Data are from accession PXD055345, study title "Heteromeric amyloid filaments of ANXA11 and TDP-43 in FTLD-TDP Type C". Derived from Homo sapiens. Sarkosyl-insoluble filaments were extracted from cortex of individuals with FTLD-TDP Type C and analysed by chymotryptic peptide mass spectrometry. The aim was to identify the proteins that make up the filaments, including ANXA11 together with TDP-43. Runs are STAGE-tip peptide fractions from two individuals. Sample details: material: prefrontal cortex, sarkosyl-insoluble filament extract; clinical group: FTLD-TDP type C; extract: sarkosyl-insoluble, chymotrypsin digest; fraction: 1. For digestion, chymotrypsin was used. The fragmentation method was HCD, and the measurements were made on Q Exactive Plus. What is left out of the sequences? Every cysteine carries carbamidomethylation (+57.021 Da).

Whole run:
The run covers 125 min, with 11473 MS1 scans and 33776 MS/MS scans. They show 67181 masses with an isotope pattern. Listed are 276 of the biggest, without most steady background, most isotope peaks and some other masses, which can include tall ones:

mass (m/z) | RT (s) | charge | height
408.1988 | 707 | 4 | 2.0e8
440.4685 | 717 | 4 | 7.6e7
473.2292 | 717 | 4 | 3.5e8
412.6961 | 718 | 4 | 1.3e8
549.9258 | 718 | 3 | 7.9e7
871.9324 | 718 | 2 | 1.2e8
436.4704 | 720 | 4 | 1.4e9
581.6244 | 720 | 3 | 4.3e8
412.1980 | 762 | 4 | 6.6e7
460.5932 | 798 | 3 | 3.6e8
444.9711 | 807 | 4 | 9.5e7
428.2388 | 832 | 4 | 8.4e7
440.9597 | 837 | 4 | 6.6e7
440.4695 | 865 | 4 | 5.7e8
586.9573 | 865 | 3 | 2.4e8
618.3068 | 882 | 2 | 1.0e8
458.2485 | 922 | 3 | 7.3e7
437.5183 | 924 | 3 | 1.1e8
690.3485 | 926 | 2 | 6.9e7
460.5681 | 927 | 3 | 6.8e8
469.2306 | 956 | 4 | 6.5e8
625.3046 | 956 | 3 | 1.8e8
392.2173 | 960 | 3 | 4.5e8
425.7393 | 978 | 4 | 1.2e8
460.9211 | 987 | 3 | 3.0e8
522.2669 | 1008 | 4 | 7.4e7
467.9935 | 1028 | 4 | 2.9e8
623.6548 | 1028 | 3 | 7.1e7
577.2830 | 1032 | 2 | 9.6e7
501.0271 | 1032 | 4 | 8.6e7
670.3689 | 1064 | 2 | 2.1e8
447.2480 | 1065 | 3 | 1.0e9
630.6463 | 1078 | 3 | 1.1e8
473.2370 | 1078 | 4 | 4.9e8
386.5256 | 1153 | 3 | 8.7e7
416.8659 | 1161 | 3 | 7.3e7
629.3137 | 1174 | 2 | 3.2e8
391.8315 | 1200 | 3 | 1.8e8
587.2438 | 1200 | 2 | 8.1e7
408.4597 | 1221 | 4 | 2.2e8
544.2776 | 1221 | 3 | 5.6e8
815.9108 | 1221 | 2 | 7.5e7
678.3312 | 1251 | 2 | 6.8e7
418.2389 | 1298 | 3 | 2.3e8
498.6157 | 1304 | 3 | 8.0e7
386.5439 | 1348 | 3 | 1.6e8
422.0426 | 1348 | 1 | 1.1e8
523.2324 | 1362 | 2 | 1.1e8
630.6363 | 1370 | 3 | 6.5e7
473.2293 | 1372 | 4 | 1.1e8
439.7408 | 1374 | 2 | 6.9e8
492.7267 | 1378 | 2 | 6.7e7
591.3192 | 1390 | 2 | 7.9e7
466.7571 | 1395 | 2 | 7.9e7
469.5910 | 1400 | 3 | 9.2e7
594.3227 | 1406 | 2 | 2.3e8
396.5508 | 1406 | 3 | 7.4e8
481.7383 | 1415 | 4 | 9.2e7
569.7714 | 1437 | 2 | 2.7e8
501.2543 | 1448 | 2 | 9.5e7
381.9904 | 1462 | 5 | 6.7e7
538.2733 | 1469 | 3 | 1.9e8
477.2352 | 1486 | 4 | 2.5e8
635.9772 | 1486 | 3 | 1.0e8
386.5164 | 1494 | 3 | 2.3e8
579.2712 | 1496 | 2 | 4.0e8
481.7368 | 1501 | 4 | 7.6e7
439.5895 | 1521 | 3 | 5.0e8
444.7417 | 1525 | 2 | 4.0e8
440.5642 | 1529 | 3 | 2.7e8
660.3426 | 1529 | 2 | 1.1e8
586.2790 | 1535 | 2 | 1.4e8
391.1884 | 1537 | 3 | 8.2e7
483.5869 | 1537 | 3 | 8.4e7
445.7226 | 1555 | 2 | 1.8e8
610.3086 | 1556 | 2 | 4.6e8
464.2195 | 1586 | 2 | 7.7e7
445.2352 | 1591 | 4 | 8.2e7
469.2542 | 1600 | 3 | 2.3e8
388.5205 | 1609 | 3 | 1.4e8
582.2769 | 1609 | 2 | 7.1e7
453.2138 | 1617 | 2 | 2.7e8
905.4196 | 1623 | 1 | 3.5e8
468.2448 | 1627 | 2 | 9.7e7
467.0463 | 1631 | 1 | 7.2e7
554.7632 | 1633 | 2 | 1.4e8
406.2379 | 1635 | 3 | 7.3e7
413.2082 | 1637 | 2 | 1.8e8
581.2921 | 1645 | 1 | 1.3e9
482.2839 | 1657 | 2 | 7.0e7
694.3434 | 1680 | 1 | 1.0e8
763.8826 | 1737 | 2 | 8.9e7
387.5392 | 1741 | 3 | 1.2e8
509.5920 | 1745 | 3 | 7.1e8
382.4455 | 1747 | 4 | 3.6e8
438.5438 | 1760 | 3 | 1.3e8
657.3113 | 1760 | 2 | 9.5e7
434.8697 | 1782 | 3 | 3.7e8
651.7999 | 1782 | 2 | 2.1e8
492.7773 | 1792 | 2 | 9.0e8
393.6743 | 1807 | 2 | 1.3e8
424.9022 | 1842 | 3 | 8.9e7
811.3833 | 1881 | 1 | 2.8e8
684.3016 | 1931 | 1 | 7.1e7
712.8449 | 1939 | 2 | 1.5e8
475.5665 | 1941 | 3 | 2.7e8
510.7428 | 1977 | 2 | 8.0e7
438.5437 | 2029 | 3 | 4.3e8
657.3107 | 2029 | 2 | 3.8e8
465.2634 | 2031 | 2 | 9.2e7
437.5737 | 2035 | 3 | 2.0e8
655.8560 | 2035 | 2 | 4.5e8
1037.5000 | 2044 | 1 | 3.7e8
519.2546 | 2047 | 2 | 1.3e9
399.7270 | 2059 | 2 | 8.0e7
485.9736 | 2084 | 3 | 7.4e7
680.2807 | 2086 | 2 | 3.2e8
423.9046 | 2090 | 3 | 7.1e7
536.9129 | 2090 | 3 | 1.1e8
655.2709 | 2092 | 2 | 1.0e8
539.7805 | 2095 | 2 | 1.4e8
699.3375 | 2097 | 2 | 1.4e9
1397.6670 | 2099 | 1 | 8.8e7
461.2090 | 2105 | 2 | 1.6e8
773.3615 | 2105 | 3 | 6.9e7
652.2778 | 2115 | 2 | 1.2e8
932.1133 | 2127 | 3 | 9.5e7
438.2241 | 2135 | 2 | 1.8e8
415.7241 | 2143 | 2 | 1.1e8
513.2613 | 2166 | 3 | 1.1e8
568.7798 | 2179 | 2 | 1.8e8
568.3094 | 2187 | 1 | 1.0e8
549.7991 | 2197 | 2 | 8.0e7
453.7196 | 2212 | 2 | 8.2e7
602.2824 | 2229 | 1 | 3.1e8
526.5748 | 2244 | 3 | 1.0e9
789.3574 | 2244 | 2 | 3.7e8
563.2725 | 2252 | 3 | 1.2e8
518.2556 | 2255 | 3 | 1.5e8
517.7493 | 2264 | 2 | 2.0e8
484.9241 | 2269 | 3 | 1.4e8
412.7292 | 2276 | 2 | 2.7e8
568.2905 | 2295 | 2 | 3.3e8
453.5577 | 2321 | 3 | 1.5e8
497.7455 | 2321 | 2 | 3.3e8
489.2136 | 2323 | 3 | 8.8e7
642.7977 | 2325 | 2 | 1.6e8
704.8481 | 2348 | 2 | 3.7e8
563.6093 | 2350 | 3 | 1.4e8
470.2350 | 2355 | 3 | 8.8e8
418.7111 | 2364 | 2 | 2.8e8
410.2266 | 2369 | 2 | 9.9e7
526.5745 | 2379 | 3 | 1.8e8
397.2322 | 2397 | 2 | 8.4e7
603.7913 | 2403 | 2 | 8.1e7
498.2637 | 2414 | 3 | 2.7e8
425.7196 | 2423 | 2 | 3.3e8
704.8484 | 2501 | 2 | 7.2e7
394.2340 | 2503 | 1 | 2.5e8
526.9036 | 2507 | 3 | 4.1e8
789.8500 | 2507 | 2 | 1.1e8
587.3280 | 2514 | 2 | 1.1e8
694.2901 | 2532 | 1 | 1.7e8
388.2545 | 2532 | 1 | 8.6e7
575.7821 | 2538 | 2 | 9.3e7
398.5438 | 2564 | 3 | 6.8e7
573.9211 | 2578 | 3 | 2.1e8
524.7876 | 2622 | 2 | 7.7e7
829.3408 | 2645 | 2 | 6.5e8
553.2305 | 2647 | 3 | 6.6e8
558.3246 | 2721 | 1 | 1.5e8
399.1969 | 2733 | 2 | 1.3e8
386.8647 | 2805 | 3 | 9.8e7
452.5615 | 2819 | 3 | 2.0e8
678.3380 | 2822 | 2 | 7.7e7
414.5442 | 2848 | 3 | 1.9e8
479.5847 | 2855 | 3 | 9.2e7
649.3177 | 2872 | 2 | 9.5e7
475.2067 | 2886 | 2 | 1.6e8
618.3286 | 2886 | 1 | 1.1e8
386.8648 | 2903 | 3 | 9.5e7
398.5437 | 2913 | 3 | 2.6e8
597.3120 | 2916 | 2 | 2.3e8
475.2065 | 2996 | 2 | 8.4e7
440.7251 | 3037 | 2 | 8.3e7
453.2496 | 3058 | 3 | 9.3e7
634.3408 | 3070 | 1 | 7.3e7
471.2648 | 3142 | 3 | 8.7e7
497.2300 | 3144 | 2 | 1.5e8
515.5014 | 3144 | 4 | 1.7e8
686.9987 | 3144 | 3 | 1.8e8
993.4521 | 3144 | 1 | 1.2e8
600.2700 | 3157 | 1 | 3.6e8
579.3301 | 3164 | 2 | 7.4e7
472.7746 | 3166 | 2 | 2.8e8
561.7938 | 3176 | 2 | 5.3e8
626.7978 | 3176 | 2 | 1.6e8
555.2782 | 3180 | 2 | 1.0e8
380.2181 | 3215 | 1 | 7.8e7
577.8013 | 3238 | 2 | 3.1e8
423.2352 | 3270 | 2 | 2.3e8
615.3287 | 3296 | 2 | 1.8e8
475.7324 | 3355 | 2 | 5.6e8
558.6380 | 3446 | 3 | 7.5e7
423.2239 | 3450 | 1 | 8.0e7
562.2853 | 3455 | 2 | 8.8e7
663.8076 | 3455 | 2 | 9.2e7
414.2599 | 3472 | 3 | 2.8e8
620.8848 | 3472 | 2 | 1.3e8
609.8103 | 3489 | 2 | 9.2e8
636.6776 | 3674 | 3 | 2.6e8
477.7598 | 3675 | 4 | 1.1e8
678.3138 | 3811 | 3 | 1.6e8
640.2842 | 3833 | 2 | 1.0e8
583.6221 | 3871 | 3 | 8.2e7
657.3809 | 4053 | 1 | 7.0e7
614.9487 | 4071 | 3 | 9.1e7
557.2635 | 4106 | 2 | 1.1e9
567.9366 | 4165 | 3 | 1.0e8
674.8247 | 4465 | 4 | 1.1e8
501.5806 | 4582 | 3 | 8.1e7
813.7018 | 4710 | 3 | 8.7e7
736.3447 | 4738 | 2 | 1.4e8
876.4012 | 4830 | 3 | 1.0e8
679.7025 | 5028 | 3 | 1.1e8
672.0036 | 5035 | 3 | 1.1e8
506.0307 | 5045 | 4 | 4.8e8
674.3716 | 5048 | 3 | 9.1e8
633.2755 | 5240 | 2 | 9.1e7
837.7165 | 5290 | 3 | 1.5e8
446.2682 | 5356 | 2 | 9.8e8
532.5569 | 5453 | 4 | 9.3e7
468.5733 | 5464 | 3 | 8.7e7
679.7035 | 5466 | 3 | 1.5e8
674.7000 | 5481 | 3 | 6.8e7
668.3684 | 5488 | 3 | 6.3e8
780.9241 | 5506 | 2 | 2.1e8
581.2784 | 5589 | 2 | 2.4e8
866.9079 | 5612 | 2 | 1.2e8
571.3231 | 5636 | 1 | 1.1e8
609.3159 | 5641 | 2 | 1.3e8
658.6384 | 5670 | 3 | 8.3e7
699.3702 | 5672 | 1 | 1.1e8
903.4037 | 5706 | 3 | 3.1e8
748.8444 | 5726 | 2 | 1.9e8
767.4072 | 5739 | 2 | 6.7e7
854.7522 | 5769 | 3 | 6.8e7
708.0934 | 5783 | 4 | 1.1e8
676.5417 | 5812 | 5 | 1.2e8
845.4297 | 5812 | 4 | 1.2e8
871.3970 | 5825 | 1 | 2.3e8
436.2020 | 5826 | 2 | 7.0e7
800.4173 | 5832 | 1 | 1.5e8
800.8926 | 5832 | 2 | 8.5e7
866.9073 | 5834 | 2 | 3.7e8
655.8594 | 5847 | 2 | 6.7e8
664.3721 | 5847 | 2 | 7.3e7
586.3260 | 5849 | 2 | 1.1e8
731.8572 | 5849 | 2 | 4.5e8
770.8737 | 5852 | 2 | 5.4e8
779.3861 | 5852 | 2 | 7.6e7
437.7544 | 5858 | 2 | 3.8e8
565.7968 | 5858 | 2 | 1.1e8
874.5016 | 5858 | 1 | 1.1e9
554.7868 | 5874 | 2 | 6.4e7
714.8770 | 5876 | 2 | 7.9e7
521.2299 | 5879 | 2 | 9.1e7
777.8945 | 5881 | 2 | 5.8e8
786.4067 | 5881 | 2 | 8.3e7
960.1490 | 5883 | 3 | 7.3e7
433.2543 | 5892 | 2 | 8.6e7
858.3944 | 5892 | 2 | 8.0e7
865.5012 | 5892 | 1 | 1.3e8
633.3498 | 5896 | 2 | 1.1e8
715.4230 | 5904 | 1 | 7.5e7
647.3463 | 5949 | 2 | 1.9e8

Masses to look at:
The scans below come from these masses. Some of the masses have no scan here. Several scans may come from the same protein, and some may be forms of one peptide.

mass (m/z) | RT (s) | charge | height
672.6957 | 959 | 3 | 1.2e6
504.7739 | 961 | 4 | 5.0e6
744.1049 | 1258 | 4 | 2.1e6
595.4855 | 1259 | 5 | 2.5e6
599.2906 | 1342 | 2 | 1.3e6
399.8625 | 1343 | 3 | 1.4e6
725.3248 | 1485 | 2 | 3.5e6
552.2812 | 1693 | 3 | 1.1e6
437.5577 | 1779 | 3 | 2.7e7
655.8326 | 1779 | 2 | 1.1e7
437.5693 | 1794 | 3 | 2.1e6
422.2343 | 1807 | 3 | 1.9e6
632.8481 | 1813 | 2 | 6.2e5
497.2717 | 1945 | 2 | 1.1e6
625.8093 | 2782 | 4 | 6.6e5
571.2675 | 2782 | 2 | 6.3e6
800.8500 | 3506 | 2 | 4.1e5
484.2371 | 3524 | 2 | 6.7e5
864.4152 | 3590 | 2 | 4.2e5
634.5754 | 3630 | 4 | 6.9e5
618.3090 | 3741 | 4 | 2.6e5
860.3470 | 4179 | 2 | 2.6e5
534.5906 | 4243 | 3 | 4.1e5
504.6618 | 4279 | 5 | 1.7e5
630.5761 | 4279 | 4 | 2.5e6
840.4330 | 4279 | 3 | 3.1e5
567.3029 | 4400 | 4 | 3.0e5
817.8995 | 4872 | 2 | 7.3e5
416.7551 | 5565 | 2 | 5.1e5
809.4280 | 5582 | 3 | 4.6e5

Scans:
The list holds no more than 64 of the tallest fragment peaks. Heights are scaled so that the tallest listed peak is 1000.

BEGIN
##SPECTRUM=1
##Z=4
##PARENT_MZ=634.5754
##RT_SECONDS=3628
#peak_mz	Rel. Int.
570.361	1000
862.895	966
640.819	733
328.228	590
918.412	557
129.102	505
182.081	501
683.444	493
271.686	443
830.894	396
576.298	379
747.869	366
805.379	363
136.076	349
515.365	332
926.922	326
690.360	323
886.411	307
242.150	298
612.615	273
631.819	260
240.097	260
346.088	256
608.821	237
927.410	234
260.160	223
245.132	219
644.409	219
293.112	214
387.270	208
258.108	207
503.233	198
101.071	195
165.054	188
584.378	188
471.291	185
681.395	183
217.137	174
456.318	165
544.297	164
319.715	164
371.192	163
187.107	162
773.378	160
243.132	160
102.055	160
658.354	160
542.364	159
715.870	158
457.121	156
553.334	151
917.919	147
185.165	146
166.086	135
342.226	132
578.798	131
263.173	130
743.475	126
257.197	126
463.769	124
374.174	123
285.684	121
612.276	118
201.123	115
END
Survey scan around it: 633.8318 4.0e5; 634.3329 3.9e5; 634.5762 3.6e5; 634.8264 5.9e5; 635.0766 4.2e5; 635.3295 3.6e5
Top hit: KKDVVIQDDDVECTM(ox)VEKRVL
Probability correct: 99%
Other possibilities: none
From: Protein kinase C beta type (PRKCB, P05771) (or a close relative)
Peak identities: {"Q immonium": 101.07, "E immonium": 102.06, "b2^2": 129.10, "IQ internal": 242.15, "b2": 257.20, "b5^2": 285.68, "b6^2": 342.23, "DDD internal": 346.09, "y3": 387.27, "b8^2": 463.77, "b4": 471.29, "y4": 515.37, "a5": 542.36, "y9-CH4SO^2": 544.30, "b5-NH3": 553.33, "b5": 570.36, "y9^2": 576.30, "b10^2": 578.80, "y10-CH4SO^2": 608.82, "y10-H2O^2": 631.82, "y10^2": 640.82, "y5": 644.41, "y11-CH4SO^2": 658.35, "b6": 683.44, "y11^2": 690.36, "y12-CH4SO^2": 715.87, "y6": 743.48, "y12^2": 747.87, "y13-CH4SO^2": 773.38, "y13^2": 805.38, "y14-CH4SO^2": 830.89, "y14^2": 862.90, "y15-H2O^2": 917.92, "y15-NH3^2": 918.41, "y15^2": 926.92}

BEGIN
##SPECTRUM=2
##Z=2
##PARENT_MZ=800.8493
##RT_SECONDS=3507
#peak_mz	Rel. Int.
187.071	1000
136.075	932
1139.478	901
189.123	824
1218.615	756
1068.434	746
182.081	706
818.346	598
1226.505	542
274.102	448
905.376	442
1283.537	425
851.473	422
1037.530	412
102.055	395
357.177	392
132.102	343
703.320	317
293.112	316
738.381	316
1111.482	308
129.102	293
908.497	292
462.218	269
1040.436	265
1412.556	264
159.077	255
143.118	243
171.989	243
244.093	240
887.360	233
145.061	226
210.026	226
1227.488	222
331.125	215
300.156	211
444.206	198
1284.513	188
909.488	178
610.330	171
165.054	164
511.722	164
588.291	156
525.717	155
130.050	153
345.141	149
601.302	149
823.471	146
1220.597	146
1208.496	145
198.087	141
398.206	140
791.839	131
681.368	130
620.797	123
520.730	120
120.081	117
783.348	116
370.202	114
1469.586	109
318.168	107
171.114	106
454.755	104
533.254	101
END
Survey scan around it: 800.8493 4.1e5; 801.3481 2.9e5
Top hit: SRACLDDSYASGEGL
Probability correct: 99%
Other possibilities: none
From: IQ motif and SEC7 domain-containing protein 1 (IQSEC1, Q6DN90)
Peak identities: {"E immonium": 102.06, "y1": 132.10, "Y immonium": 136.08, "SG internal": 145.06, "AS internal": 159.08, "y2-H2O": 171.11, "GE internal": 187.07, "y2": 189.12, "GEG internal": 244.09, "SGE internal": 274.10, "y3-H2O": 300.16, "y3": 318.17, "SGEG internal": 331.13, "ASGE internal": 345.14, "y4-H2O": 357.18, "y5-H2O": 444.21, "y5": 462.22, "b9-H2O^2": 525.72, "y6": 533.25, "b5": 588.29, "b6": 703.32, "y8": 783.35, "parent-H2O^2": 791.84, "b7": 818.35, "b8-H2O": 887.36, "b8": 905.38, "b9": 1068.43, "a10": 1111.48, "b10": 1139.48, "b11-H2O": 1208.50, "b11": 1226.51, "b12": 1283.54, "b13": 1412.56, "b14": 1469.59}

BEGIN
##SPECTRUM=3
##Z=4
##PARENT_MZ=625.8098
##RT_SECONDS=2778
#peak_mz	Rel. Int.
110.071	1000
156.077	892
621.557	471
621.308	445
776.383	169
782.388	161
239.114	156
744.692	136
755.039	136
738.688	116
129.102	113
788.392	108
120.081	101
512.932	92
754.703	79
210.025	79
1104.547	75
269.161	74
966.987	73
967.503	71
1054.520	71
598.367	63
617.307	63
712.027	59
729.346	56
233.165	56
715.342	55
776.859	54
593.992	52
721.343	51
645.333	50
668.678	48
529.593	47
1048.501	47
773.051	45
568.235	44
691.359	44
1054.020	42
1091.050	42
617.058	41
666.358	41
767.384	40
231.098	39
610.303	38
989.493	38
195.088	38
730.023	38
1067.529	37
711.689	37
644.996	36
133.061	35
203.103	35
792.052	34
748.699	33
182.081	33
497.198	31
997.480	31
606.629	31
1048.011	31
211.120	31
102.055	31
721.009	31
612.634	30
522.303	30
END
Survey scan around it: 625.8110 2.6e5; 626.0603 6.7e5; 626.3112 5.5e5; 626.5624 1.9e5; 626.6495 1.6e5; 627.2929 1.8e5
Top hit: HTEEAPALDAARARDTEPQTALH
Probability correct: 90%
Other possibilities: none
From: IQ motif and SEC7 domain-containing protein 1 (IQSEC1, Q6DN90)
Peak identities: {"E immonium": 102.06, "H immonium": 110.07, "y1": 156.08, "TE-CO internal": 203.10, "a2": 211.12, "TE internal": 231.10, "b2": 239.11, "y2": 269.16, "b4": 497.20, "y14^3": 512.93, "b5": 568.24, "parent-H2O^4": 621.31, "parent-NH3^4": 621.56, "y18^3": 645.00, "y18^3 M+1": 645.33, "y6": 666.36, "y19^3": 668.68, "y20^3": 711.69, "y20^3 M+1": 712.03, "b20^3": 721.01, "b20^3 M+1": 721.34, "b21^3": 744.69, "y21^3": 754.70, "y21^3 M+1": 755.04, "b22^3": 782.39, "y22^3": 788.39, "y18^2": 966.99}

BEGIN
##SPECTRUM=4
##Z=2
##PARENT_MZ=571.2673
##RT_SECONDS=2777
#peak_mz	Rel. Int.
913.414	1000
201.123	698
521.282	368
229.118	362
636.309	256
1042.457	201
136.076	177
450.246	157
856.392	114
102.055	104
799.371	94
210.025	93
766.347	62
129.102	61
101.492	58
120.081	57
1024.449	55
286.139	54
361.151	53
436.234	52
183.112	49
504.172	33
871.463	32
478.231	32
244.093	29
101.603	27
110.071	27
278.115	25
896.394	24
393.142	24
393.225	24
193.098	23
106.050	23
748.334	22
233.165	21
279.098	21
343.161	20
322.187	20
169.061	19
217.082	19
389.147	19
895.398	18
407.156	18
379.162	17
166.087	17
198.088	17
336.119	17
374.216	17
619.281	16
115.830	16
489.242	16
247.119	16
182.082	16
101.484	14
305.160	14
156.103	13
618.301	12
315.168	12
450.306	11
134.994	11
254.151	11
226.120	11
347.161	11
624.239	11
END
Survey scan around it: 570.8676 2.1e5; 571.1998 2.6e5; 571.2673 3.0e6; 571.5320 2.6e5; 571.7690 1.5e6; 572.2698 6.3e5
Top hit: VEGGYDAGARF
Probability correct: 99%
Other possibilities: none
From: DAZ-associated protein 2 (DAZAP2, Q15038)
Peak identities: {"E immonium": 102.06, "F immonium": 120.08, "Y immonium": 136.08, "y1": 166.09, "a2": 201.12, "b2": 229.12, "EGG internal": 244.09, "GGY internal": 278.12, "YD internal": 279.10, "b3": 286.14, "y2-NH3": 305.16, "a4": 315.17, "y2": 322.19, "GYD internal": 336.12, "b4": 343.16, "GGYD internal": 393.14, "y3": 393.23, "EGGY internal": 407.16, "y4": 450.25, "y5": 521.28, "y6-H2O": 618.30, "y6-NH3": 619.28, "y6": 636.31, "y7": 799.37, "y8": 856.39, "y9-H2O": 895.40, "y9-NH3": 896.39, "y9": 913.41, "y10-H2O": 1024.45, "y10": 1042.46}

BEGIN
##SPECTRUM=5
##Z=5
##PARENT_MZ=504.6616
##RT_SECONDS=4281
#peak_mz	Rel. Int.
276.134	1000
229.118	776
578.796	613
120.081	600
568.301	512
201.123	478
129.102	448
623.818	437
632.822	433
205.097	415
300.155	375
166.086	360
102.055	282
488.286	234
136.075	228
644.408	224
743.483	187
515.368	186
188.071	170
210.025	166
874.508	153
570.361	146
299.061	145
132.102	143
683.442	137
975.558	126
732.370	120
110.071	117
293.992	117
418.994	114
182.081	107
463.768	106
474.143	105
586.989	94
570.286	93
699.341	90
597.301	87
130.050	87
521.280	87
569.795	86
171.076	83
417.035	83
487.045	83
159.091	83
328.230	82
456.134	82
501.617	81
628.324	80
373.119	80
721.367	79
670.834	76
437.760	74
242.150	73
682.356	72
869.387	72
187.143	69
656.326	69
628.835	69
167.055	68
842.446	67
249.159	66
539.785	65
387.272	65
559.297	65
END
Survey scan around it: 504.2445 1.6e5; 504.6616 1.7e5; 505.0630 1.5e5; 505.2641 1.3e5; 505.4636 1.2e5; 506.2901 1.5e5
Compared with scan 1, this peptide measures about 16.00 Da lighter. Shared peaks include that scan's b5, b6, b8^2, b10^2, y3, y4, y5 and y6. Shifted by that mass, divided by the ion's charge: scan 1's y9^2 to 568.30, y10^2 to 632.82, y11^2 to 682.36.
Top hit: KKDVVIQDDDVECTMVEKRVL
Probability correct: 99%
Other possibilities: none
From: Protein kinase C beta type (PRKCB, P05771) (or a close relative)
Peak identities: {"E immonium": 102.06, "b2^2": 129.10, "y1": 132.10, "y3": 387.27, "y7^2": 437.76, "b8^2": 463.77, "QDDD internal": 474.14, "y8^2": 488.29, "y4": 515.37, "b9^2": 521.28, "y9-H2O^2": 559.30, "y9^2": 568.30, "b10-H2O^2": 569.80, "b10-NH3^2": 570.29, "b5": 570.36, "b10^2": 578.80, "y10-H2O^2": 623.82, "b11^2": 628.32, "y10^2": 632.82, "y5": 644.41, "y11^2": 682.36, "b6": 683.44, "y6": 743.48, "y7": 874.51, "y8": 975.56}

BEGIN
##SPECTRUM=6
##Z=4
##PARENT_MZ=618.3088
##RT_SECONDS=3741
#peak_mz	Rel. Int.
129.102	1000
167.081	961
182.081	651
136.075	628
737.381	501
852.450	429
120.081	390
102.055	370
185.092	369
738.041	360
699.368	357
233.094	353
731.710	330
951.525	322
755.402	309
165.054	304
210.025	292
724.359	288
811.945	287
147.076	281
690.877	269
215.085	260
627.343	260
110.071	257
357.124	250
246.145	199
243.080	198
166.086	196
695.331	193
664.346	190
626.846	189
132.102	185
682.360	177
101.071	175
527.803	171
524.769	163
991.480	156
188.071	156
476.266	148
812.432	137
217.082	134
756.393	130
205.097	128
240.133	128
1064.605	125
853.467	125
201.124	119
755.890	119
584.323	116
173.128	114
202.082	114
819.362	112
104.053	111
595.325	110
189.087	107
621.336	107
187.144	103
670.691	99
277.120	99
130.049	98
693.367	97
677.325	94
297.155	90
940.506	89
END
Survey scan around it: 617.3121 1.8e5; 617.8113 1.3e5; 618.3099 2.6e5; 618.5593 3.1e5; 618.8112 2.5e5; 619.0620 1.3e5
Top hit: EMNSEEKLEQSTIVKERGTVY
Probability correct: 99%
Other possibilities: none
From: Peptidyl-prolyl cis-trans isomerase FKBP4 (FKBP4, Q02790)
Peak identities: {"Q immonium": 101.07, "a1": 102.06, "M immonium": 104.05, "Y immonium": 136.08, "TV-CO internal": 173.13, "y1": 182.08, "ST internal": 189.09, "TV internal": 201.12, "NS internal": 202.08, "SE internal": 217.08, "a2": 233.09, "b2-H2O": 243.08, "b3-H2O": 357.12, "y8^2": 476.27, "y15^3": 584.32, "y5": 595.33, "y11^2": 626.85, "y16^3": 627.34, "y12-NH3^2": 682.36, "y12^2": 690.88, "y18^3": 699.37, "y6": 724.36, "y19^3": 737.38, "y13^2": 755.40, "y14^2": 811.95, "y7": 852.45, "y16^2": 940.51, "y8": 951.53, "y9": 1064.61}

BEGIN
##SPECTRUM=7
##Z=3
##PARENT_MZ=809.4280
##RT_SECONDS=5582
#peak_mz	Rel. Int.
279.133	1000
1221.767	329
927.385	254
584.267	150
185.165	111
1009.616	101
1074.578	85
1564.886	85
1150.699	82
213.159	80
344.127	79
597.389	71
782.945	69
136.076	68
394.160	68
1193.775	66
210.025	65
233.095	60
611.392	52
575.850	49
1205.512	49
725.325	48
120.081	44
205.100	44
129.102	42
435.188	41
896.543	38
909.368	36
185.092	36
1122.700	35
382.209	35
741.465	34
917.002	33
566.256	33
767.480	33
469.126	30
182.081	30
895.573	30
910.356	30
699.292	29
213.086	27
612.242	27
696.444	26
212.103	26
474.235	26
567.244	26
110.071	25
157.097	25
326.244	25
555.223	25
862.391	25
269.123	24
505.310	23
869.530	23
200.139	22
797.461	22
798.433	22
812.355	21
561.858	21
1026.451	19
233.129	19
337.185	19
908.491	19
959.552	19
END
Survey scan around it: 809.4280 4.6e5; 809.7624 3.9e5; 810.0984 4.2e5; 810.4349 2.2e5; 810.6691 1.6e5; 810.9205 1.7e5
Top hit: IVLVRDAKNLVPMDPNGLSDPY
Probability correct: 99%
Other possibilities: none
From: Protein kinase C beta type (PRKCB, P05771)
Peak identities: {"Y immonium": 136.08, "y1": 182.08, "DP-CO internal": 185.09, "a2": 185.17, "AK internal": 200.14, "PN internal": 212.10, "DP internal": 213.09, "b2": 213.16, "PNG internal": 269.12, "y2": 279.13, "b3": 326.24, "PMD internal": 344.13, "PNGL internal": 382.21, "y3": 394.16, "b9^2": 505.31, "PMDPN internal": 555.22, "b10^2": 561.86, "PNGLSD internal": 584.27, "b11^2": 611.39, "PMDPNG internal": 612.24, "b6": 696.44, "b7": 767.48, "b14^2": 782.95, "y8": 862.39, "b8": 895.57, "b17-NH3^2": 908.49, "b17^2": 917.00, "b9": 1009.62, "b20^2": 1074.58, "b10": 1122.70, "a11": 1193.78, "y11": 1205.51, "b11": 1221.77, "b14": 1564.89}

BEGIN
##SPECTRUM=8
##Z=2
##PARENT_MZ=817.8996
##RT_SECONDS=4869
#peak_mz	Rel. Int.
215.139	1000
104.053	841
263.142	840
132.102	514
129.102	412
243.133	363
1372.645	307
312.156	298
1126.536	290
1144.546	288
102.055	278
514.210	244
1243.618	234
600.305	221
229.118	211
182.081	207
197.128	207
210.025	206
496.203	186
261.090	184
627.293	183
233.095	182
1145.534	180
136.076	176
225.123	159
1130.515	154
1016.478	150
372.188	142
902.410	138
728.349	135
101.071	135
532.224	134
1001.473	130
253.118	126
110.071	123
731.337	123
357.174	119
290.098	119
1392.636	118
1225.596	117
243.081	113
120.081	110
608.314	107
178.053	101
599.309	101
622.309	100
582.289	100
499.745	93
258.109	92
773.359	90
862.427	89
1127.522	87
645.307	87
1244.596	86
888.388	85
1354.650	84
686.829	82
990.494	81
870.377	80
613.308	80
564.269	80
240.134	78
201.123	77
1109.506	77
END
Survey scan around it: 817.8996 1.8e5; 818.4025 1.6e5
Top hit: ELSSDLQDKQVEML
Probability correct: 99%
Other possibilities: none
From: IQ motif and SEC7 domain-containing protein 1 (IQSEC1, Q6DN90)
Peak identities: {"Q immonium": 101.07, "a1": 102.06, "M immonium": 104.05, "y1": 132.10, "LS internal": 201.12, "a2": 215.14, "b2-H2O": 225.12, "DL internal": 229.12, "EM-CO internal": 233.10, "EM-H2O internal": 243.08, "b2": 243.13, "EM internal": 261.09, "y2": 263.14, "SSD internal": 290.10, "b3-H2O": 312.16, "DLQ internal": 357.17, "QDK internal": 372.19, "b9-H2O^2": 499.75, "b5-H2O": 514.21, "b5": 532.22, "b10-NH3^2": 564.27, "b11-H2O^2": 613.31, "b11^2": 622.31, "b6-H2O": 627.29, "b6": 645.31, "b12^2": 686.83, "b7": 773.36, "y7": 862.43, "b8-H2O": 870.38, "b8": 888.39, "y8": 990.49, "b9": 1016.48, "b10-H2O": 1126.54, "b10-NH3": 1127.52, "b10": 1144.55, "b11-H2O": 1225.60, "b11": 1243.62, "b12-H2O": 1354.65, "b12": 1372.65}

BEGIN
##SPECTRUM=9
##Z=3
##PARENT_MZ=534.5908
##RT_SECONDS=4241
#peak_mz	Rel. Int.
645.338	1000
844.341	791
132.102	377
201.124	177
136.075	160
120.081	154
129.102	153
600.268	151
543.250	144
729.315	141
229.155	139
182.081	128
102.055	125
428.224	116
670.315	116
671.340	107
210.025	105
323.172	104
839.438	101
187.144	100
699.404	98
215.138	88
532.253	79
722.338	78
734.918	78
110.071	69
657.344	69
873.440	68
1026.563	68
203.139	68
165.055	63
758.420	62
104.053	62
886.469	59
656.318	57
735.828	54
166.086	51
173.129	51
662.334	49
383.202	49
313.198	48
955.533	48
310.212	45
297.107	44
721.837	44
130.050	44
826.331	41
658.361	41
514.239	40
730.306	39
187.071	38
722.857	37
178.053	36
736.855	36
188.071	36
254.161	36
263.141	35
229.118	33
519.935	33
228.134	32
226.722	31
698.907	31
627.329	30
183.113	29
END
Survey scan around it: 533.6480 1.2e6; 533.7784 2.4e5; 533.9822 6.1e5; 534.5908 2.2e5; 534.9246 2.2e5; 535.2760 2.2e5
Top hit: RGVDDGEDIPREML
Probability correct: 99%
Other possibilities: none
From: IQ motif and SEC7 domain-containing protein 1 (IQSEC1, Q6DN90)
Peak identities: {"E immonium": 102.06, "M immonium": 104.05, "y1": 132.10, "GE internal": 187.07, "DI-CO internal": 201.12, "DI internal": 229.12, "PR internal": 254.16, "y2": 263.14, "b3": 313.20, "y5^2": 323.17, "PRE internal": 383.20, "b4": 428.22, "b5": 543.25, "b6": 600.27, "y5-H2O": 627.33, "y5": 645.34, "b12^2": 670.32, "b7": 729.32, "b13^2": 735.83, "y6": 758.42, "b8-H2O": 826.33, "b8": 844.34, "y7": 873.44}

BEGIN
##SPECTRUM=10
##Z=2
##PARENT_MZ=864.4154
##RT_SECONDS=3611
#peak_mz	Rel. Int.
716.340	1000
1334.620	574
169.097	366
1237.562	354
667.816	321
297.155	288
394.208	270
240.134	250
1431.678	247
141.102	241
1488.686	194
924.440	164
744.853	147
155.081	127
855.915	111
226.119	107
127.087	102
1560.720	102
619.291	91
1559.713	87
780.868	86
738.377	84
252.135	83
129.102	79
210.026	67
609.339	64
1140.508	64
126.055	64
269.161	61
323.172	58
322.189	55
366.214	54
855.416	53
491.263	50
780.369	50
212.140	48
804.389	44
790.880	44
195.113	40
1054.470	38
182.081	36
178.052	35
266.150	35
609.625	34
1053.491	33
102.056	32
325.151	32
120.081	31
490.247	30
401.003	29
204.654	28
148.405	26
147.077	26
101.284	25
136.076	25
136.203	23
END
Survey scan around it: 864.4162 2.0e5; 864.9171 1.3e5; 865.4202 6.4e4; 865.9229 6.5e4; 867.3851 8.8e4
Top hit: PAAGPPPSEGEESTVRF
Probability correct: 99%
Other possibilities: none
From: Protein kinase C beta type (PRKCB, P05771)
Peak identities: {"E immonium": 102.06, "F immonium": 120.08, "GP-CO internal": 127.09, "a2": 141.10, "GP internal": 155.08, "b2": 169.10, "PP internal": 195.11, "a3": 212.14, "AGP internal": 226.12, "b3": 240.13, "GPP internal": 252.14, "a4": 269.16, "b4": 297.16, "y2": 322.19, "AGPP internal": 323.17, "a5": 366.21, "b5": 394.21, "b6": 491.26, "y5": 609.34, "y11^2": 619.29, "y12^2": 667.82, "y13^2": 716.34, "y6": 738.38, "y14^2": 744.85, "y15^2": 780.37, "y15^2 M+1": 780.87, "b9": 804.39, "parent-H2O^2": 855.42, "parent-NH3^2": 855.92, "y8": 924.44, "y9": 1053.49, "y10": 1140.51, "y11": 1237.56, "y12": 1334.62, "y13": 1431.68, "y14": 1488.69, "y15": 1559.71, "y15 M+1": 1560.72}

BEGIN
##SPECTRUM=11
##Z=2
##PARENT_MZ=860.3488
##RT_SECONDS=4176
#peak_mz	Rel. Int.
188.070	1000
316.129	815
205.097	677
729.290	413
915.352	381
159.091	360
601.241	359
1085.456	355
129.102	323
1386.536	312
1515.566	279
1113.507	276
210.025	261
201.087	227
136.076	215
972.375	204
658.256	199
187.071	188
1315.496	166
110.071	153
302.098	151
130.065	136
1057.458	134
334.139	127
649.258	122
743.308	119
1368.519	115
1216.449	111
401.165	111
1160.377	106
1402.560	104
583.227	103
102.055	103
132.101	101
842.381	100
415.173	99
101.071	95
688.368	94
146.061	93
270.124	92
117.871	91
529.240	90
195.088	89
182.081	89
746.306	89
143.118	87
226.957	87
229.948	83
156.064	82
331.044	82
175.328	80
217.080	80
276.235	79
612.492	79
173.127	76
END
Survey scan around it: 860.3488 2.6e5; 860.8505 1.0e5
Top hit: GHGYGEGAGEGIDDAEW
Probability correct: 99%
Other possibilities: none
From: EH domain-containing protein 3 (EHD3, Q9NZN3)
Peak identities: {"E immonium": 102.06, "H immonium": 110.07, "Y immonium": 136.08, "W immonium": 159.09, "GE internal": 187.07, "b2": 195.09, "AE internal": 201.09, "y1": 205.10, "DDA internal": 302.10, "y2-H2O": 316.13, "y2": 334.14, "GIDD internal": 401.17, "b4": 415.17, "b6-H2O": 583.23, "b6": 601.24, "b14-H2O^2": 649.26, "b7": 658.26, "b8": 729.29, "b10": 915.35, "b11": 972.38, "a12": 1057.46, "b12": 1085.46, "b14": 1315.50, "b15-H2O": 1368.52, "b15": 1386.54}

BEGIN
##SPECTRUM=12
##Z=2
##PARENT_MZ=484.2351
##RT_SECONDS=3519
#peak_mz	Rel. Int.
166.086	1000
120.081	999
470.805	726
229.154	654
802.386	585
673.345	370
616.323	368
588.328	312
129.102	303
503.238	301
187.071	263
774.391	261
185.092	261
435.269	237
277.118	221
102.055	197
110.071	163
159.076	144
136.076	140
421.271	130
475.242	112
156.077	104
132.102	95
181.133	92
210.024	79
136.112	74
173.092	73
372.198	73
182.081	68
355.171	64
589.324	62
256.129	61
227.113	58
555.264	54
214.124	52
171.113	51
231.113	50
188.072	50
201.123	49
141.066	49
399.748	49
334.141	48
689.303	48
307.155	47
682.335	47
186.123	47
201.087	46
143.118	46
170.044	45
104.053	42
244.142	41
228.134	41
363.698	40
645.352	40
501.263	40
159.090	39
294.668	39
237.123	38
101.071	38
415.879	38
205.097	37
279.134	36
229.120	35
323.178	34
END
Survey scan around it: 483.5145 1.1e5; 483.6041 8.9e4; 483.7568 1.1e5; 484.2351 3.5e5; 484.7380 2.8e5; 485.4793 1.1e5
Top hit: SRQMIGEF
Probability correct: 99%
Other possibilities: none
From: IQ motif and SEC7 domain-containing protein 1 (IQSEC1, Q6DN90) (or a close relative)
Peak identities: {"Q immonium": 101.07, "E immonium": 102.06, "M immonium": 104.05, "F immonium": 120.08, "IG-CO internal": 143.12, "GE-CO internal": 159.08, "y1": 166.09, "IG internal": 171.11, "GE internal": 187.07, "b2-NH3": 227.11, "b2": 244.14, "y2-H2O": 277.12, "y3-H2O": 334.14, "b3-NH3": 355.17, "b3": 372.20, "a4": 475.24, "b4": 503.24, "a5": 588.33, "b5": 616.32, "a6": 645.35, "b6": 673.35, "a7": 774.39, "b7": 802.39}

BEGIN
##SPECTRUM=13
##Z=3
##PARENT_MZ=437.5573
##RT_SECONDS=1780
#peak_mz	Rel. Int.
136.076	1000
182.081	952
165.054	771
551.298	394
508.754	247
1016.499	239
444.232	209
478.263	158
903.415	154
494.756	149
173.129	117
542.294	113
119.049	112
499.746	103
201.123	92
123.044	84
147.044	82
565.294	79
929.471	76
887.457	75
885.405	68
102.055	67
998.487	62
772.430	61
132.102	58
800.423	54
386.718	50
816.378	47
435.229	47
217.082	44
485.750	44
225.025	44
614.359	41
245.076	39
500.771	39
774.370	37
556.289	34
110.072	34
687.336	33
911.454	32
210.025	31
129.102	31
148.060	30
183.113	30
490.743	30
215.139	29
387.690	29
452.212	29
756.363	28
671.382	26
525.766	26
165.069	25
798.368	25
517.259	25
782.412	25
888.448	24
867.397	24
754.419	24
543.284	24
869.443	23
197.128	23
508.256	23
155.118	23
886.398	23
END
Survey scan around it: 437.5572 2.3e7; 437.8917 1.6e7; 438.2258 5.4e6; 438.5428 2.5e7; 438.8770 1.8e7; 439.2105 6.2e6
Top hit: LSERKGTDELY
Probability correct: 99%
Other possibilities: none
From: Protein kinase C beta type (PRKCB, P05771)
Peak identities: {"E immonium": 102.06, "Y immonium": 136.08, "a2": 173.13, "y1": 182.08, "b2-H2O": 183.11, "b2": 201.12, "SE internal": 217.08, "DE internal": 245.08, "b7^2": 386.72, "b8-H2O^2": 435.23, "b8^2": 444.23, "b9-H2O^2": 499.75, "b9^2": 508.75, "b10-H2O^2": 556.29, "b10^2": 565.29, "b5": 614.36, "b6": 671.38, "b7-H2O": 754.42, "b7": 772.43, "b8-H2O": 869.44, "b8": 887.46, "b9-H2O": 998.49, "b9": 1016.50}

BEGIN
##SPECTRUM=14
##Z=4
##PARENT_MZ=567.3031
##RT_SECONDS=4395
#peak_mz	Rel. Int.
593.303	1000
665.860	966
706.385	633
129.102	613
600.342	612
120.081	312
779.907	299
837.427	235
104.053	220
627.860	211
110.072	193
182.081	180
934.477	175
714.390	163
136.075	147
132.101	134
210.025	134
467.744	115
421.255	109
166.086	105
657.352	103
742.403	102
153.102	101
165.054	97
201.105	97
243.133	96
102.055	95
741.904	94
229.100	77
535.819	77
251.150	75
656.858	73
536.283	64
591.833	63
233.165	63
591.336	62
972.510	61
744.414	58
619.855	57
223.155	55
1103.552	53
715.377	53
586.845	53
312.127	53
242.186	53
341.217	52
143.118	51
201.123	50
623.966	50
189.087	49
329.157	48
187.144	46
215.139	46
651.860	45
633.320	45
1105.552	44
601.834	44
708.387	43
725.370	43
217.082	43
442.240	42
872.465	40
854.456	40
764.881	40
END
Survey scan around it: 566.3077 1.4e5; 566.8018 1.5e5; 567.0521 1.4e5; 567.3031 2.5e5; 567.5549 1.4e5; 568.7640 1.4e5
Top hit: KVIKREGTGTEMPMIGDRVF as its M+2 isotope
Probability correct: 90%
Other possibilities: none
From: Peptidyl-prolyl cis-trans isomerase FKBP4 (FKBP4, Q02790)
Peak identities: {"E immonium": 102.06, "M immonium": 104.05, "F immonium": 120.08, "y1": 166.09, "MP-CO internal": 201.11, "MP internal": 229.10, "IK internal": 242.19, "GDR internal": 329.16, "y3": 421.26, "IGDR internal": 442.24, "y8^2": 467.74, "b10^2": 535.82, "y4": 536.28, "b11-H2O^2": 591.34, "b11-NH3^2": 591.83, "y5": 593.30, "b11^2": 600.34, "b12-H2O^2": 656.86, "b12-NH3^2": 657.35, "b12^2": 665.86, "y6": 706.39, "b13^2": 714.39, "b14^2": 779.91, "y7": 837.43, "y8": 934.48}

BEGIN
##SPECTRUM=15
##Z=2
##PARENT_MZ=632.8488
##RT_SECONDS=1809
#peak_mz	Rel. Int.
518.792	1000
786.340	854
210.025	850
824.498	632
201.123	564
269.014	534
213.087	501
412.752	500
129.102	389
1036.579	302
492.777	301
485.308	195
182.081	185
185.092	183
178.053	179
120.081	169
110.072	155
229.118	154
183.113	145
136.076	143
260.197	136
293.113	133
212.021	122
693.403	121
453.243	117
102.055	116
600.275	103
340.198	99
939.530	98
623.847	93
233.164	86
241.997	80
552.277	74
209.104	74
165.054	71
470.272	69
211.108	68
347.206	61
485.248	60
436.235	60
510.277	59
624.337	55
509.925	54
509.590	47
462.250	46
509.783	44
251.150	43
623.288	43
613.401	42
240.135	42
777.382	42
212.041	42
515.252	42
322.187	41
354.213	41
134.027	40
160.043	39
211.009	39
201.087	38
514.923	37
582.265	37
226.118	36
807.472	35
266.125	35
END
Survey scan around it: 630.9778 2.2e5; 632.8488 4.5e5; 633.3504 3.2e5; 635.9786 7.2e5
Top hit: EVPDPNKPQKL
Probability correct: 99%
Other possibilities: none
From: IQ motif and SEC7 domain-containing protein 1 (IQSEC1, Q6DN90)
Peak identities: {"a1": 102.06, "a2": 201.12, "b2-H2O": 211.11, "b2": 229.12, "y2": 260.20, "PNK internal": 340.20, "KPQ internal": 354.21, "y7^2": 412.75, "y4": 485.31, "y9-H2O^2": 509.78, "y9-NH3^2": 510.28, "y9^2": 518.79, "PDPNK internal": 552.28, "y5": 613.40, "parent-H2O^2": 623.85, "parent-NH3^2": 624.34, "PNKPQK internal": 693.40, "y7-NH3": 807.47, "y7": 824.50, "y8": 939.53, "y9": 1036.58}

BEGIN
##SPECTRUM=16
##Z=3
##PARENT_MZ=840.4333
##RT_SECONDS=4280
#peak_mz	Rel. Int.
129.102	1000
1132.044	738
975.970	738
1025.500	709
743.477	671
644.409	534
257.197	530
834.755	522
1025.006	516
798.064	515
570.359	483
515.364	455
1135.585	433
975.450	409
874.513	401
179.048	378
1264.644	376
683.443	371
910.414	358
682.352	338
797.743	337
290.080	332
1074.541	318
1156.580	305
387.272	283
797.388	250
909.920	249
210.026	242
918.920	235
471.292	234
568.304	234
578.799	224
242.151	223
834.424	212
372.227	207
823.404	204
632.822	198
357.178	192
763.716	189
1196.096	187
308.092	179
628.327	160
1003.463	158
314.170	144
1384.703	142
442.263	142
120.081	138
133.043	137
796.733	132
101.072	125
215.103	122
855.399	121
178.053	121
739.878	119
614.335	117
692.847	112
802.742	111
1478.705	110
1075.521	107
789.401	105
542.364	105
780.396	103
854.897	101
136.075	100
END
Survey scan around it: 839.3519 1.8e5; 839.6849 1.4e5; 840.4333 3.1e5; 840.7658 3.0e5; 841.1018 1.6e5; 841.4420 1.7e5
The same neutral mass as scan 5, in a different charge state and at about the same time. Recurring here: that scan's y3, y4, y5, y6, y7, y9^2, y10^2 and y11^2.
Top hit: KKDVVIQDDDVECTMVEKRVL
Probability correct: 99%
Other possibilities: none
From: Protein kinase C beta type (PRKCB, P05771) (or a close relative)
Peak identities: {"Q immonium": 101.07, "b2^2": 129.10, "C(cam) immonium": 133.04, "DV internal": 215.10, "IQ internal": 242.15, "b2": 257.20, "EC internal": 290.08, "DVV internal": 314.17, "IQD internal": 357.18, "b3": 372.23, "y3": 387.27, "KDVV internal": 442.26, "b4": 471.29, "y4": 515.36, "a5": 542.36, "y9^2": 568.30, "b5": 570.36, "b10^2": 578.80, "b11^2": 628.33, "y10^2": 632.82, "y5": 644.41, "y11^2": 682.35, "b6": 683.44, "b12^2": 692.85, "y12^2": 739.88, "y6": 743.48, "y13^2": 797.39, "b14^2": 823.40, "parent-H2O^3": 834.42, "parent-NH3^3": 834.76, "y14^2": 854.90, "y14^2 M+1": 855.40, "y7": 874.51, "y15-H2O^2": 909.92, "y15-NH3^2": 910.41, "y15^2": 918.92, "y16^2": 975.45, "y17^2": 1025.01, "y17^2 M+1": 1025.50, "y18^2": 1074.54, "y19^2": 1132.04, "y9": 1135.59, "b10": 1156.58, "y20^2": 1196.10, "y10": 1264.64, "b12": 1384.70, "y12": 1478.71}

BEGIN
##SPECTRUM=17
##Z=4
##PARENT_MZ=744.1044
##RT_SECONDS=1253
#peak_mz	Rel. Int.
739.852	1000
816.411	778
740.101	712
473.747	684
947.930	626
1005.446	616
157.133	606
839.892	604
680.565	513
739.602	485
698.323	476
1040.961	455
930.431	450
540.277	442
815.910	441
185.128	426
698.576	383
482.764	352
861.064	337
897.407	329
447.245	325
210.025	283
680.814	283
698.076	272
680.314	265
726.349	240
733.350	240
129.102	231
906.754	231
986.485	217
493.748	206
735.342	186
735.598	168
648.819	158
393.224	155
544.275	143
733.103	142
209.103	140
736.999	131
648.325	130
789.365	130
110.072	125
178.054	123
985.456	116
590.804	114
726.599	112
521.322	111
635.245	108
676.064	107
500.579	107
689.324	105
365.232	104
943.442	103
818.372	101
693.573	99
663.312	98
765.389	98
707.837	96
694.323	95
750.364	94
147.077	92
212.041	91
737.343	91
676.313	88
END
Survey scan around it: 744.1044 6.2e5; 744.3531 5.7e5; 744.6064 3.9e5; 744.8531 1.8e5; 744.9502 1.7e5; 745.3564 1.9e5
Top hit: ALAHKEDKADTDTSCRSTPSLERQEQ
Probability correct: 99%
Other possibilities: none
From: IQ motif and SEC7 domain-containing protein 1 (IQSEC1, Q6DN90)
Peak identities: {"H immonium": 110.07, "y1": 147.08, "a2": 157.13, "b2": 185.13, "AH internal": 209.10, "a4": 365.23, "b4": 393.22, "b8^2": 447.25, "b9^2": 482.76, "y8^2": 493.75, "b5": 521.32, "b10^2": 540.28, "y9^2": 544.28, "b11^2": 590.80, "b12^2": 648.33, "b18^3": 663.31, "y23^4": 680.31, "y23^4 M+1": 680.57, "y23^4 M+2": 680.81, "y5": 689.32, "y24^4": 698.08, "y24^4 M+1": 698.32, "y24^4 M+2": 698.58, "y25^4": 726.35, "y25^4 M+1": 726.60, "b14-H2O^2": 733.35, "y19^3": 737.00, "y12-NH3^2": 737.34, "parent-H2O^4": 739.60, "parent-NH3^4": 739.85, "parent-NH3^4 M+1": 740.10, "b7": 765.39, "y13^2": 789.37, "y21^3": 818.37, "y14^2": 839.89, "y22^3": 861.06, "y15^2": 897.41, "y23^3": 906.75, "y24^3": 930.43, "y16^2": 947.93, "b18-H2O^2": 985.46, "y8": 986.49, "y17^2": 1005.45, "y18^2": 1040.96}

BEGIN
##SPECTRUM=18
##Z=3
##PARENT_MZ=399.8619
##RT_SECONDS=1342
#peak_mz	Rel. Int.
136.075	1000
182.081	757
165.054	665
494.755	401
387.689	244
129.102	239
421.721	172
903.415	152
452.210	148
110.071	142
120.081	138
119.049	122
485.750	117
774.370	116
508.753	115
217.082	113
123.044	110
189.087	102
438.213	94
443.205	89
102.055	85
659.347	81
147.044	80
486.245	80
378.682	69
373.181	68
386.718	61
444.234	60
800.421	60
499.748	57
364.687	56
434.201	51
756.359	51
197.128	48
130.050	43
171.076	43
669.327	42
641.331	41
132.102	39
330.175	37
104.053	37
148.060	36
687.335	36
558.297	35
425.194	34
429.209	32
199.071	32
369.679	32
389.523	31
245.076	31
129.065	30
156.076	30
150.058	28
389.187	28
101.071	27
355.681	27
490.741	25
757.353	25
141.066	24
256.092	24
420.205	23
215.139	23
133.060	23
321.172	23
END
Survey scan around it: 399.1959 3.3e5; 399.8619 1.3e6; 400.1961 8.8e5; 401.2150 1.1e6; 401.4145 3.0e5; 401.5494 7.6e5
Against scan 13, this peptide measures about 113.09 Da lighter. The peaks in common include that scan's y1. Shifted by that mass, divided by the ion's charge: that scan's b6 to 558.30 (b5 here), b7 to 659.35 (b6 here), b7^2 to 330.18 (b6^2 here), b8 to 774.37 (b7 here), b8^2 to 387.69 (b7^2 here).
Top hit: SERKGTDELY
Probability correct: 99%
Other possibilities: none
From: Protein kinase C beta type (PRKCB, P05771)
Peak identities: {"E immonium": 102.06, "Y immonium": 136.08, "y1": 182.08, "a2": 189.09, "b2-H2O": 199.07, "b2": 217.08, "DE internal": 245.08, "b6-H2O^2": 321.17, "b6^2": 330.18, "b3": 373.18, "b7-H2O^2": 378.68, "b7^2": 387.69, "b8-H2O^2": 443.21, "b8^2": 452.21, "b9-H2O^2": 499.75, "b9^2": 508.75, "b5": 558.30, "b6-H2O": 641.33, "b6": 659.35, "b7-H2O": 756.36, "b7": 774.37, "b8": 903.42}

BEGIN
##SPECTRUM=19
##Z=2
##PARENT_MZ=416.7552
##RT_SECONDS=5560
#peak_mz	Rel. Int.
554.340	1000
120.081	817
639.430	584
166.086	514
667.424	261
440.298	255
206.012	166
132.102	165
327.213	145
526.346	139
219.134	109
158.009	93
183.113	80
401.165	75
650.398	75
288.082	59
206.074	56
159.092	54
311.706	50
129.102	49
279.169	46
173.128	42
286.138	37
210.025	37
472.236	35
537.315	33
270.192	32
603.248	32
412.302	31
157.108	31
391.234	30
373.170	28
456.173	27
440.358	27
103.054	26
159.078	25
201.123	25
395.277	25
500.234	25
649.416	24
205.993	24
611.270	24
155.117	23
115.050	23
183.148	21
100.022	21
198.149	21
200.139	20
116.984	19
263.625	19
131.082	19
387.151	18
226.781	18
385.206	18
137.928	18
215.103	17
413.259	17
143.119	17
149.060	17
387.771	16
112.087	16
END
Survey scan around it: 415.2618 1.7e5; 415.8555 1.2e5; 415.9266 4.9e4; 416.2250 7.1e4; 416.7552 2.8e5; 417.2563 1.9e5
Top hit: RIGLNLF
Probability correct: 85%
Other possibilities: none
From: IQ motif and SEC7 domain-containing protein 1 (IQSEC1, Q6DN90) (or a close relative)
Peak identities: {"R-NH3 immonium": 112.09, "F immonium": 120.08, "y1": 166.09, "b2": 270.19, "y2": 279.17, "b3": 327.21, "a4": 412.30, "b4": 440.30, "a5": 526.35, "b5-NH3": 537.32, "b5": 554.34, "a6": 639.43, "b6-H2O": 649.42, "b6-NH3": 650.40, "b6": 667.42}

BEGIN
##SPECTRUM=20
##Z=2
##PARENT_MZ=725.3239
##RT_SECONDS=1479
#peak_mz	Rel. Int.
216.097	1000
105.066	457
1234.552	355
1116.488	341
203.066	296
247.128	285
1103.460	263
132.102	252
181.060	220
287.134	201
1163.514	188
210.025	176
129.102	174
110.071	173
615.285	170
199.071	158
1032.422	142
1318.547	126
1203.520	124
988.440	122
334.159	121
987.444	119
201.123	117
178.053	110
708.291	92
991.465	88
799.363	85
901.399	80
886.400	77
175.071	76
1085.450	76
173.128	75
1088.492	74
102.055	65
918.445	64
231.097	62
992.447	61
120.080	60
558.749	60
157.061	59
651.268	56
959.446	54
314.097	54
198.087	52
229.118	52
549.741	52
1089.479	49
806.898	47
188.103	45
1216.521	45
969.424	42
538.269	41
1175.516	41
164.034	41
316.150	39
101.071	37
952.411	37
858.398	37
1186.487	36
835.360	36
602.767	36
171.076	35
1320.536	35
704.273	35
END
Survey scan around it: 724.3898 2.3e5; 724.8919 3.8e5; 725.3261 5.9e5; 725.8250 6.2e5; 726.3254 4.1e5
Top hit: SQAGDRPSSTESDL
Probability correct: 99%
Other possibilities: none
From: IQ motif and SEC7 domain-containing protein 1 (IQSEC1, Q6DN90)
Peak identities: {"Q immonium": 101.07, "E immonium": 102.06, "y1": 132.10, "SS-H2O internal": 157.06, "SS internal": 175.07, "a2": 188.10, "b2-H2O": 198.09, "b2-NH3": 199.07, "SD internal": 203.07, "b2": 216.10, "y2-H2O": 229.12, "TE internal": 231.10, "y2": 247.13, "b3": 287.13, "y3-H2O": 316.15, "y3": 334.16, "b11-H2O^2": 549.74, "b11^2": 558.75, "b6": 615.29, "b13-NH3^2": 651.27, "b8": 799.36, "y8": 835.36, "a9": 858.40, "b9": 886.40, "a10": 959.45, "b10": 987.44, "b10 M+1": 988.44, "y9": 991.47, "y10-H2O": 1088.49, "b11": 1116.49, "y11": 1163.51, "b12-NH3": 1186.49, "b12": 1203.52, "y12": 1234.55, "b13": 1318.55}

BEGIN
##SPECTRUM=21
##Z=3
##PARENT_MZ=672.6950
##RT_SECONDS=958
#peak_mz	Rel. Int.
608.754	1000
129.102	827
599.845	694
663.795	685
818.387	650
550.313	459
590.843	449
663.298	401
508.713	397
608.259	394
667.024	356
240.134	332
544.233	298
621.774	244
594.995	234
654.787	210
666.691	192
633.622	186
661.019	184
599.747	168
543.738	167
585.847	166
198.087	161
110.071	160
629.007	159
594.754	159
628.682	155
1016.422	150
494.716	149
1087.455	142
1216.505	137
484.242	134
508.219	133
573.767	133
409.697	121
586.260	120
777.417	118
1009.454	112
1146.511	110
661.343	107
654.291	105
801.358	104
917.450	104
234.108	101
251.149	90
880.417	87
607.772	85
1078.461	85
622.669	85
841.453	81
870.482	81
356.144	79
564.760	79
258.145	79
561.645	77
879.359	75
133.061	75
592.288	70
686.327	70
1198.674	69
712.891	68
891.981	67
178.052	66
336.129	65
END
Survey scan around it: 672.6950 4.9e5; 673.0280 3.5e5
Top hit: ERAKISQGTKVPEEKTTN
Probability correct: 90%
Other possibilities: none
From: Protein kinase C beta type (PRKCB, P05771)
Peak identities: {"y1": 133.06, "y2": 234.11, "PEE internal": 356.14, "y7^2": 409.70, "b10^2": 550.31, "b11-H2O^2": 590.84, "y5": 592.29, "b11^2": 599.85, "parent-H2O^3": 666.69, "parent-NH3^3": 667.02, "PEEKTT internal": 686.33, "b13^2": 712.89, "b14^2": 777.42, "y7-NH3": 801.36, "y7": 818.39, "b15^2": 841.45, "b8": 870.48, "b16^2": 891.98, "y8": 917.45, "b11": 1198.67}

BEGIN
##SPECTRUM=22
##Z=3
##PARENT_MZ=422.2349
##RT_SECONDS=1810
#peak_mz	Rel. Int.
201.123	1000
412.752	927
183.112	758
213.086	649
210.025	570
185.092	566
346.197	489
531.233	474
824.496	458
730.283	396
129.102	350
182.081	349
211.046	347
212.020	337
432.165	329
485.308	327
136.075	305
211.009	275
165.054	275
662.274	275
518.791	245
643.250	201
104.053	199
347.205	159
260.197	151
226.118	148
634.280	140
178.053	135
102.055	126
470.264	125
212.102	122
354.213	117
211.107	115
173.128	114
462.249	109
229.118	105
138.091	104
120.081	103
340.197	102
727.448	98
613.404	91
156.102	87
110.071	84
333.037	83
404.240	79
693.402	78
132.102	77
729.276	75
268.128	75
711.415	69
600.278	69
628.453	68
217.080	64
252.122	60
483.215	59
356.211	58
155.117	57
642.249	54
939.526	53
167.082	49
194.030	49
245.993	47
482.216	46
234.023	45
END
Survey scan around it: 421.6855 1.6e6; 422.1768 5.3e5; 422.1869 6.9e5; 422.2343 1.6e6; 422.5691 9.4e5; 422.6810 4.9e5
The same neutral mass as scan 15, in a different charge state and at about the same time. Shared peaks include that scan's b2, y2, y4, y5, y7, y7^2, y8 and y9^2.
Top hit: EVPDPNKPQKL
Probability correct: 99%
Other possibilities: none
From: IQ motif and SEC7 domain-containing protein 1 (IQSEC1, Q6DN90)
Peak identities: {"a1": 102.06, "y1": 132.10, "a2": 201.12, "b2-H2O": 211.11, "b2": 229.12, "y2": 260.20, "PNK internal": 340.20, "y9^3": 346.20, "KPQ internal": 354.21, "y7-NH3^2": 404.24, "y7^2": 412.75, "y8^2": 470.26, "y4": 485.31, "y9^2": 518.79, "y5": 613.40, "b6-H2O": 634.28, "PNKPQK internal": 693.40, "y6": 727.45, "y7": 824.50, "y8": 939.53}

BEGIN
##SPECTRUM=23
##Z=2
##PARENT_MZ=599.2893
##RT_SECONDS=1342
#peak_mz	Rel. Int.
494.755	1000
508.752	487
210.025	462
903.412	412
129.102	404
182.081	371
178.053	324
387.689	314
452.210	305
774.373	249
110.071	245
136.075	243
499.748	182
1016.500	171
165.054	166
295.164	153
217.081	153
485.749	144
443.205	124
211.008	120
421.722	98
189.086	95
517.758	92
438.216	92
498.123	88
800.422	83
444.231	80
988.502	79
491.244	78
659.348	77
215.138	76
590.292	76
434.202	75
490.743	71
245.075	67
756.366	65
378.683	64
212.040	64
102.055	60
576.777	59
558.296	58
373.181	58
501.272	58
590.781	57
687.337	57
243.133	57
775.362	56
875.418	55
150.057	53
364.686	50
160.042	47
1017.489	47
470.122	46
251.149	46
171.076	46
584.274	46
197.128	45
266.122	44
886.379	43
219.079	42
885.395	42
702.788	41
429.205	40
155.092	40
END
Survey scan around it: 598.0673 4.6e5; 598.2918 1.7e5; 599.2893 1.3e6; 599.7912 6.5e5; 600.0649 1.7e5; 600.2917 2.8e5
Same neutral mass as scan 18, at another charge and at about the same time. Shared peaks include scan 18's b5, b6, b7, b7^2, b8, b8^2, b9^2 and y1.
Top hit: SERKGTDELY
Probability correct: 99%
Other possibilities: none
From: Protein kinase C beta type (PRKCB, P05771)
Peak identities: {"E immonium": 102.06, "Y immonium": 136.08, "y1": 182.08, "a2": 189.09, "EL-CO internal": 215.14, "b2": 217.08, "EL internal": 243.13, "DE internal": 245.08, "y2": 295.16, "b3": 373.18, "b7-H2O^2": 378.68, "b7^2": 387.69, "b8-H2O^2": 443.21, "b8^2": 452.21, "b9-H2O^2": 499.75, "b4": 501.27, "b9^2": 508.75, "b5": 558.30, "parent-NH3^2": 590.78, "b6": 659.35, "b7-H2O": 756.37, "b7": 774.37, "a8": 875.42, "b8-H2O": 885.40, "b8-NH3": 886.38, "b8": 903.41, "a9": 988.50, "b9": 1016.50}

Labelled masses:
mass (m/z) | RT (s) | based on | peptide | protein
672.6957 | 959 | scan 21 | ERAKISQGTKVPEEKTTN | PRKCB
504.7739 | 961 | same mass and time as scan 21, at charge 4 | ERAKISQGTKVPEEKTTN | PRKCB
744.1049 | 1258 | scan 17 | ALAHKEDKADTDTSCRSTPSLERQEQ | IQSEC1
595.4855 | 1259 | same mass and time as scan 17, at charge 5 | ALAHKEDKADTDTSCRSTPSLERQEQ | IQSEC1
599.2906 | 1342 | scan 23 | SERKGTDELY | PRKCB
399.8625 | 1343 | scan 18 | SERKGTDELY | PRKCB
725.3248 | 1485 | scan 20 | SQAGDRPSSTESDL | IQSEC1
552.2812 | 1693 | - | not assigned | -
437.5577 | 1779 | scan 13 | LSERKGTDELY | PRKCB
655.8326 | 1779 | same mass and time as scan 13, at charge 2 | LSERKGTDELY | PRKCB
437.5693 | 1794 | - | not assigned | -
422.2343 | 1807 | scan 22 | EVPDPNKPQKL | IQSEC1
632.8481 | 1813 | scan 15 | EVPDPNKPQKL | IQSEC1
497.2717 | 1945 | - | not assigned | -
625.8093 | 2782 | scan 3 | HTEEAPALDAARARDTEPQTALH | IQSEC1
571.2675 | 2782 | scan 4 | VEGGYDAGARF | DAZAP2
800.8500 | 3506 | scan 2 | SRACLDDSYASGEGL | IQSEC1
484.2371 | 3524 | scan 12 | SRQMIGEF | IQSEC1 (or a close relative)
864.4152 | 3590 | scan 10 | PAAGPPPSEGEESTVRF | PRKCB
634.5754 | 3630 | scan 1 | KKDVVIQDDDVECTM(ox)VEKRVL | PRKCB (or a close relative)
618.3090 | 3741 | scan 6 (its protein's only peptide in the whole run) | EMNSEEKLEQSTIVKERGTVY | FKBP4 (rests on one peptide)
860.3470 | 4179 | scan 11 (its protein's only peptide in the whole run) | GHGYGEGAGEGIDDAEW | EHD3 (rests on one peptide)
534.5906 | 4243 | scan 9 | RGVDDGEDIPREML | IQSEC1
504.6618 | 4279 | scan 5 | KKDVVIQDDDVECTMVEKRVL | PRKCB (or a close relative)
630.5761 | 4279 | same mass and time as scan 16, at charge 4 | KKDVVIQDDDVECTMVEKRVL | PRKCB (or a close relative)
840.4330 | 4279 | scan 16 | KKDVVIQDDDVECTMVEKRVL | PRKCB (or a close relative)
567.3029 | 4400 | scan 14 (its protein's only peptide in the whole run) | KVIKREGTGTEMPMIGDRVF as its M+2 isotope | FKBP4 (rests on one peptide)
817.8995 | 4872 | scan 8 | ELSSDLQDKQVEML | IQSEC1
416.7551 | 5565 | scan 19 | RIGLNLF | IQSEC1 (or a close relative)
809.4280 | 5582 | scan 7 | IVLVRDAKNLVPMDPNGLSDPY | PRKCB

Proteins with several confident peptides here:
- Scans 1, 5, 7, 10, 13, 16, 18, 21 and 23: 6 peptides of Protein kinase C beta type (PRKCB, P05771). These scans cover residues 4-20, 174-195, 306-323, 358-368 and 374-394 of its 671 residues. 1 of the peptides could also come from a close relative.
- Scans 2, 3, 8, 9, 12, 15, 17, 19, 20 and 22: 9 peptides of IQ motif and SEC7 domain-containing protein 1 (IQSEC1, Q6DN90). These scans cover residues 111-124, 264-286, 319-332, 345-370, 529-535, 570-577, 687-700, 761-771 and 903-917 of its 963 residues. 2 of the peptides could also come from a close relative.
- Scans 6 and 14: 2 peptides of Peptidyl-prolyl cis-trans isomerase FKBP4 (FKBP4, Q02790). These scans cover residues 35-54 and 260-280 of its 459 residues.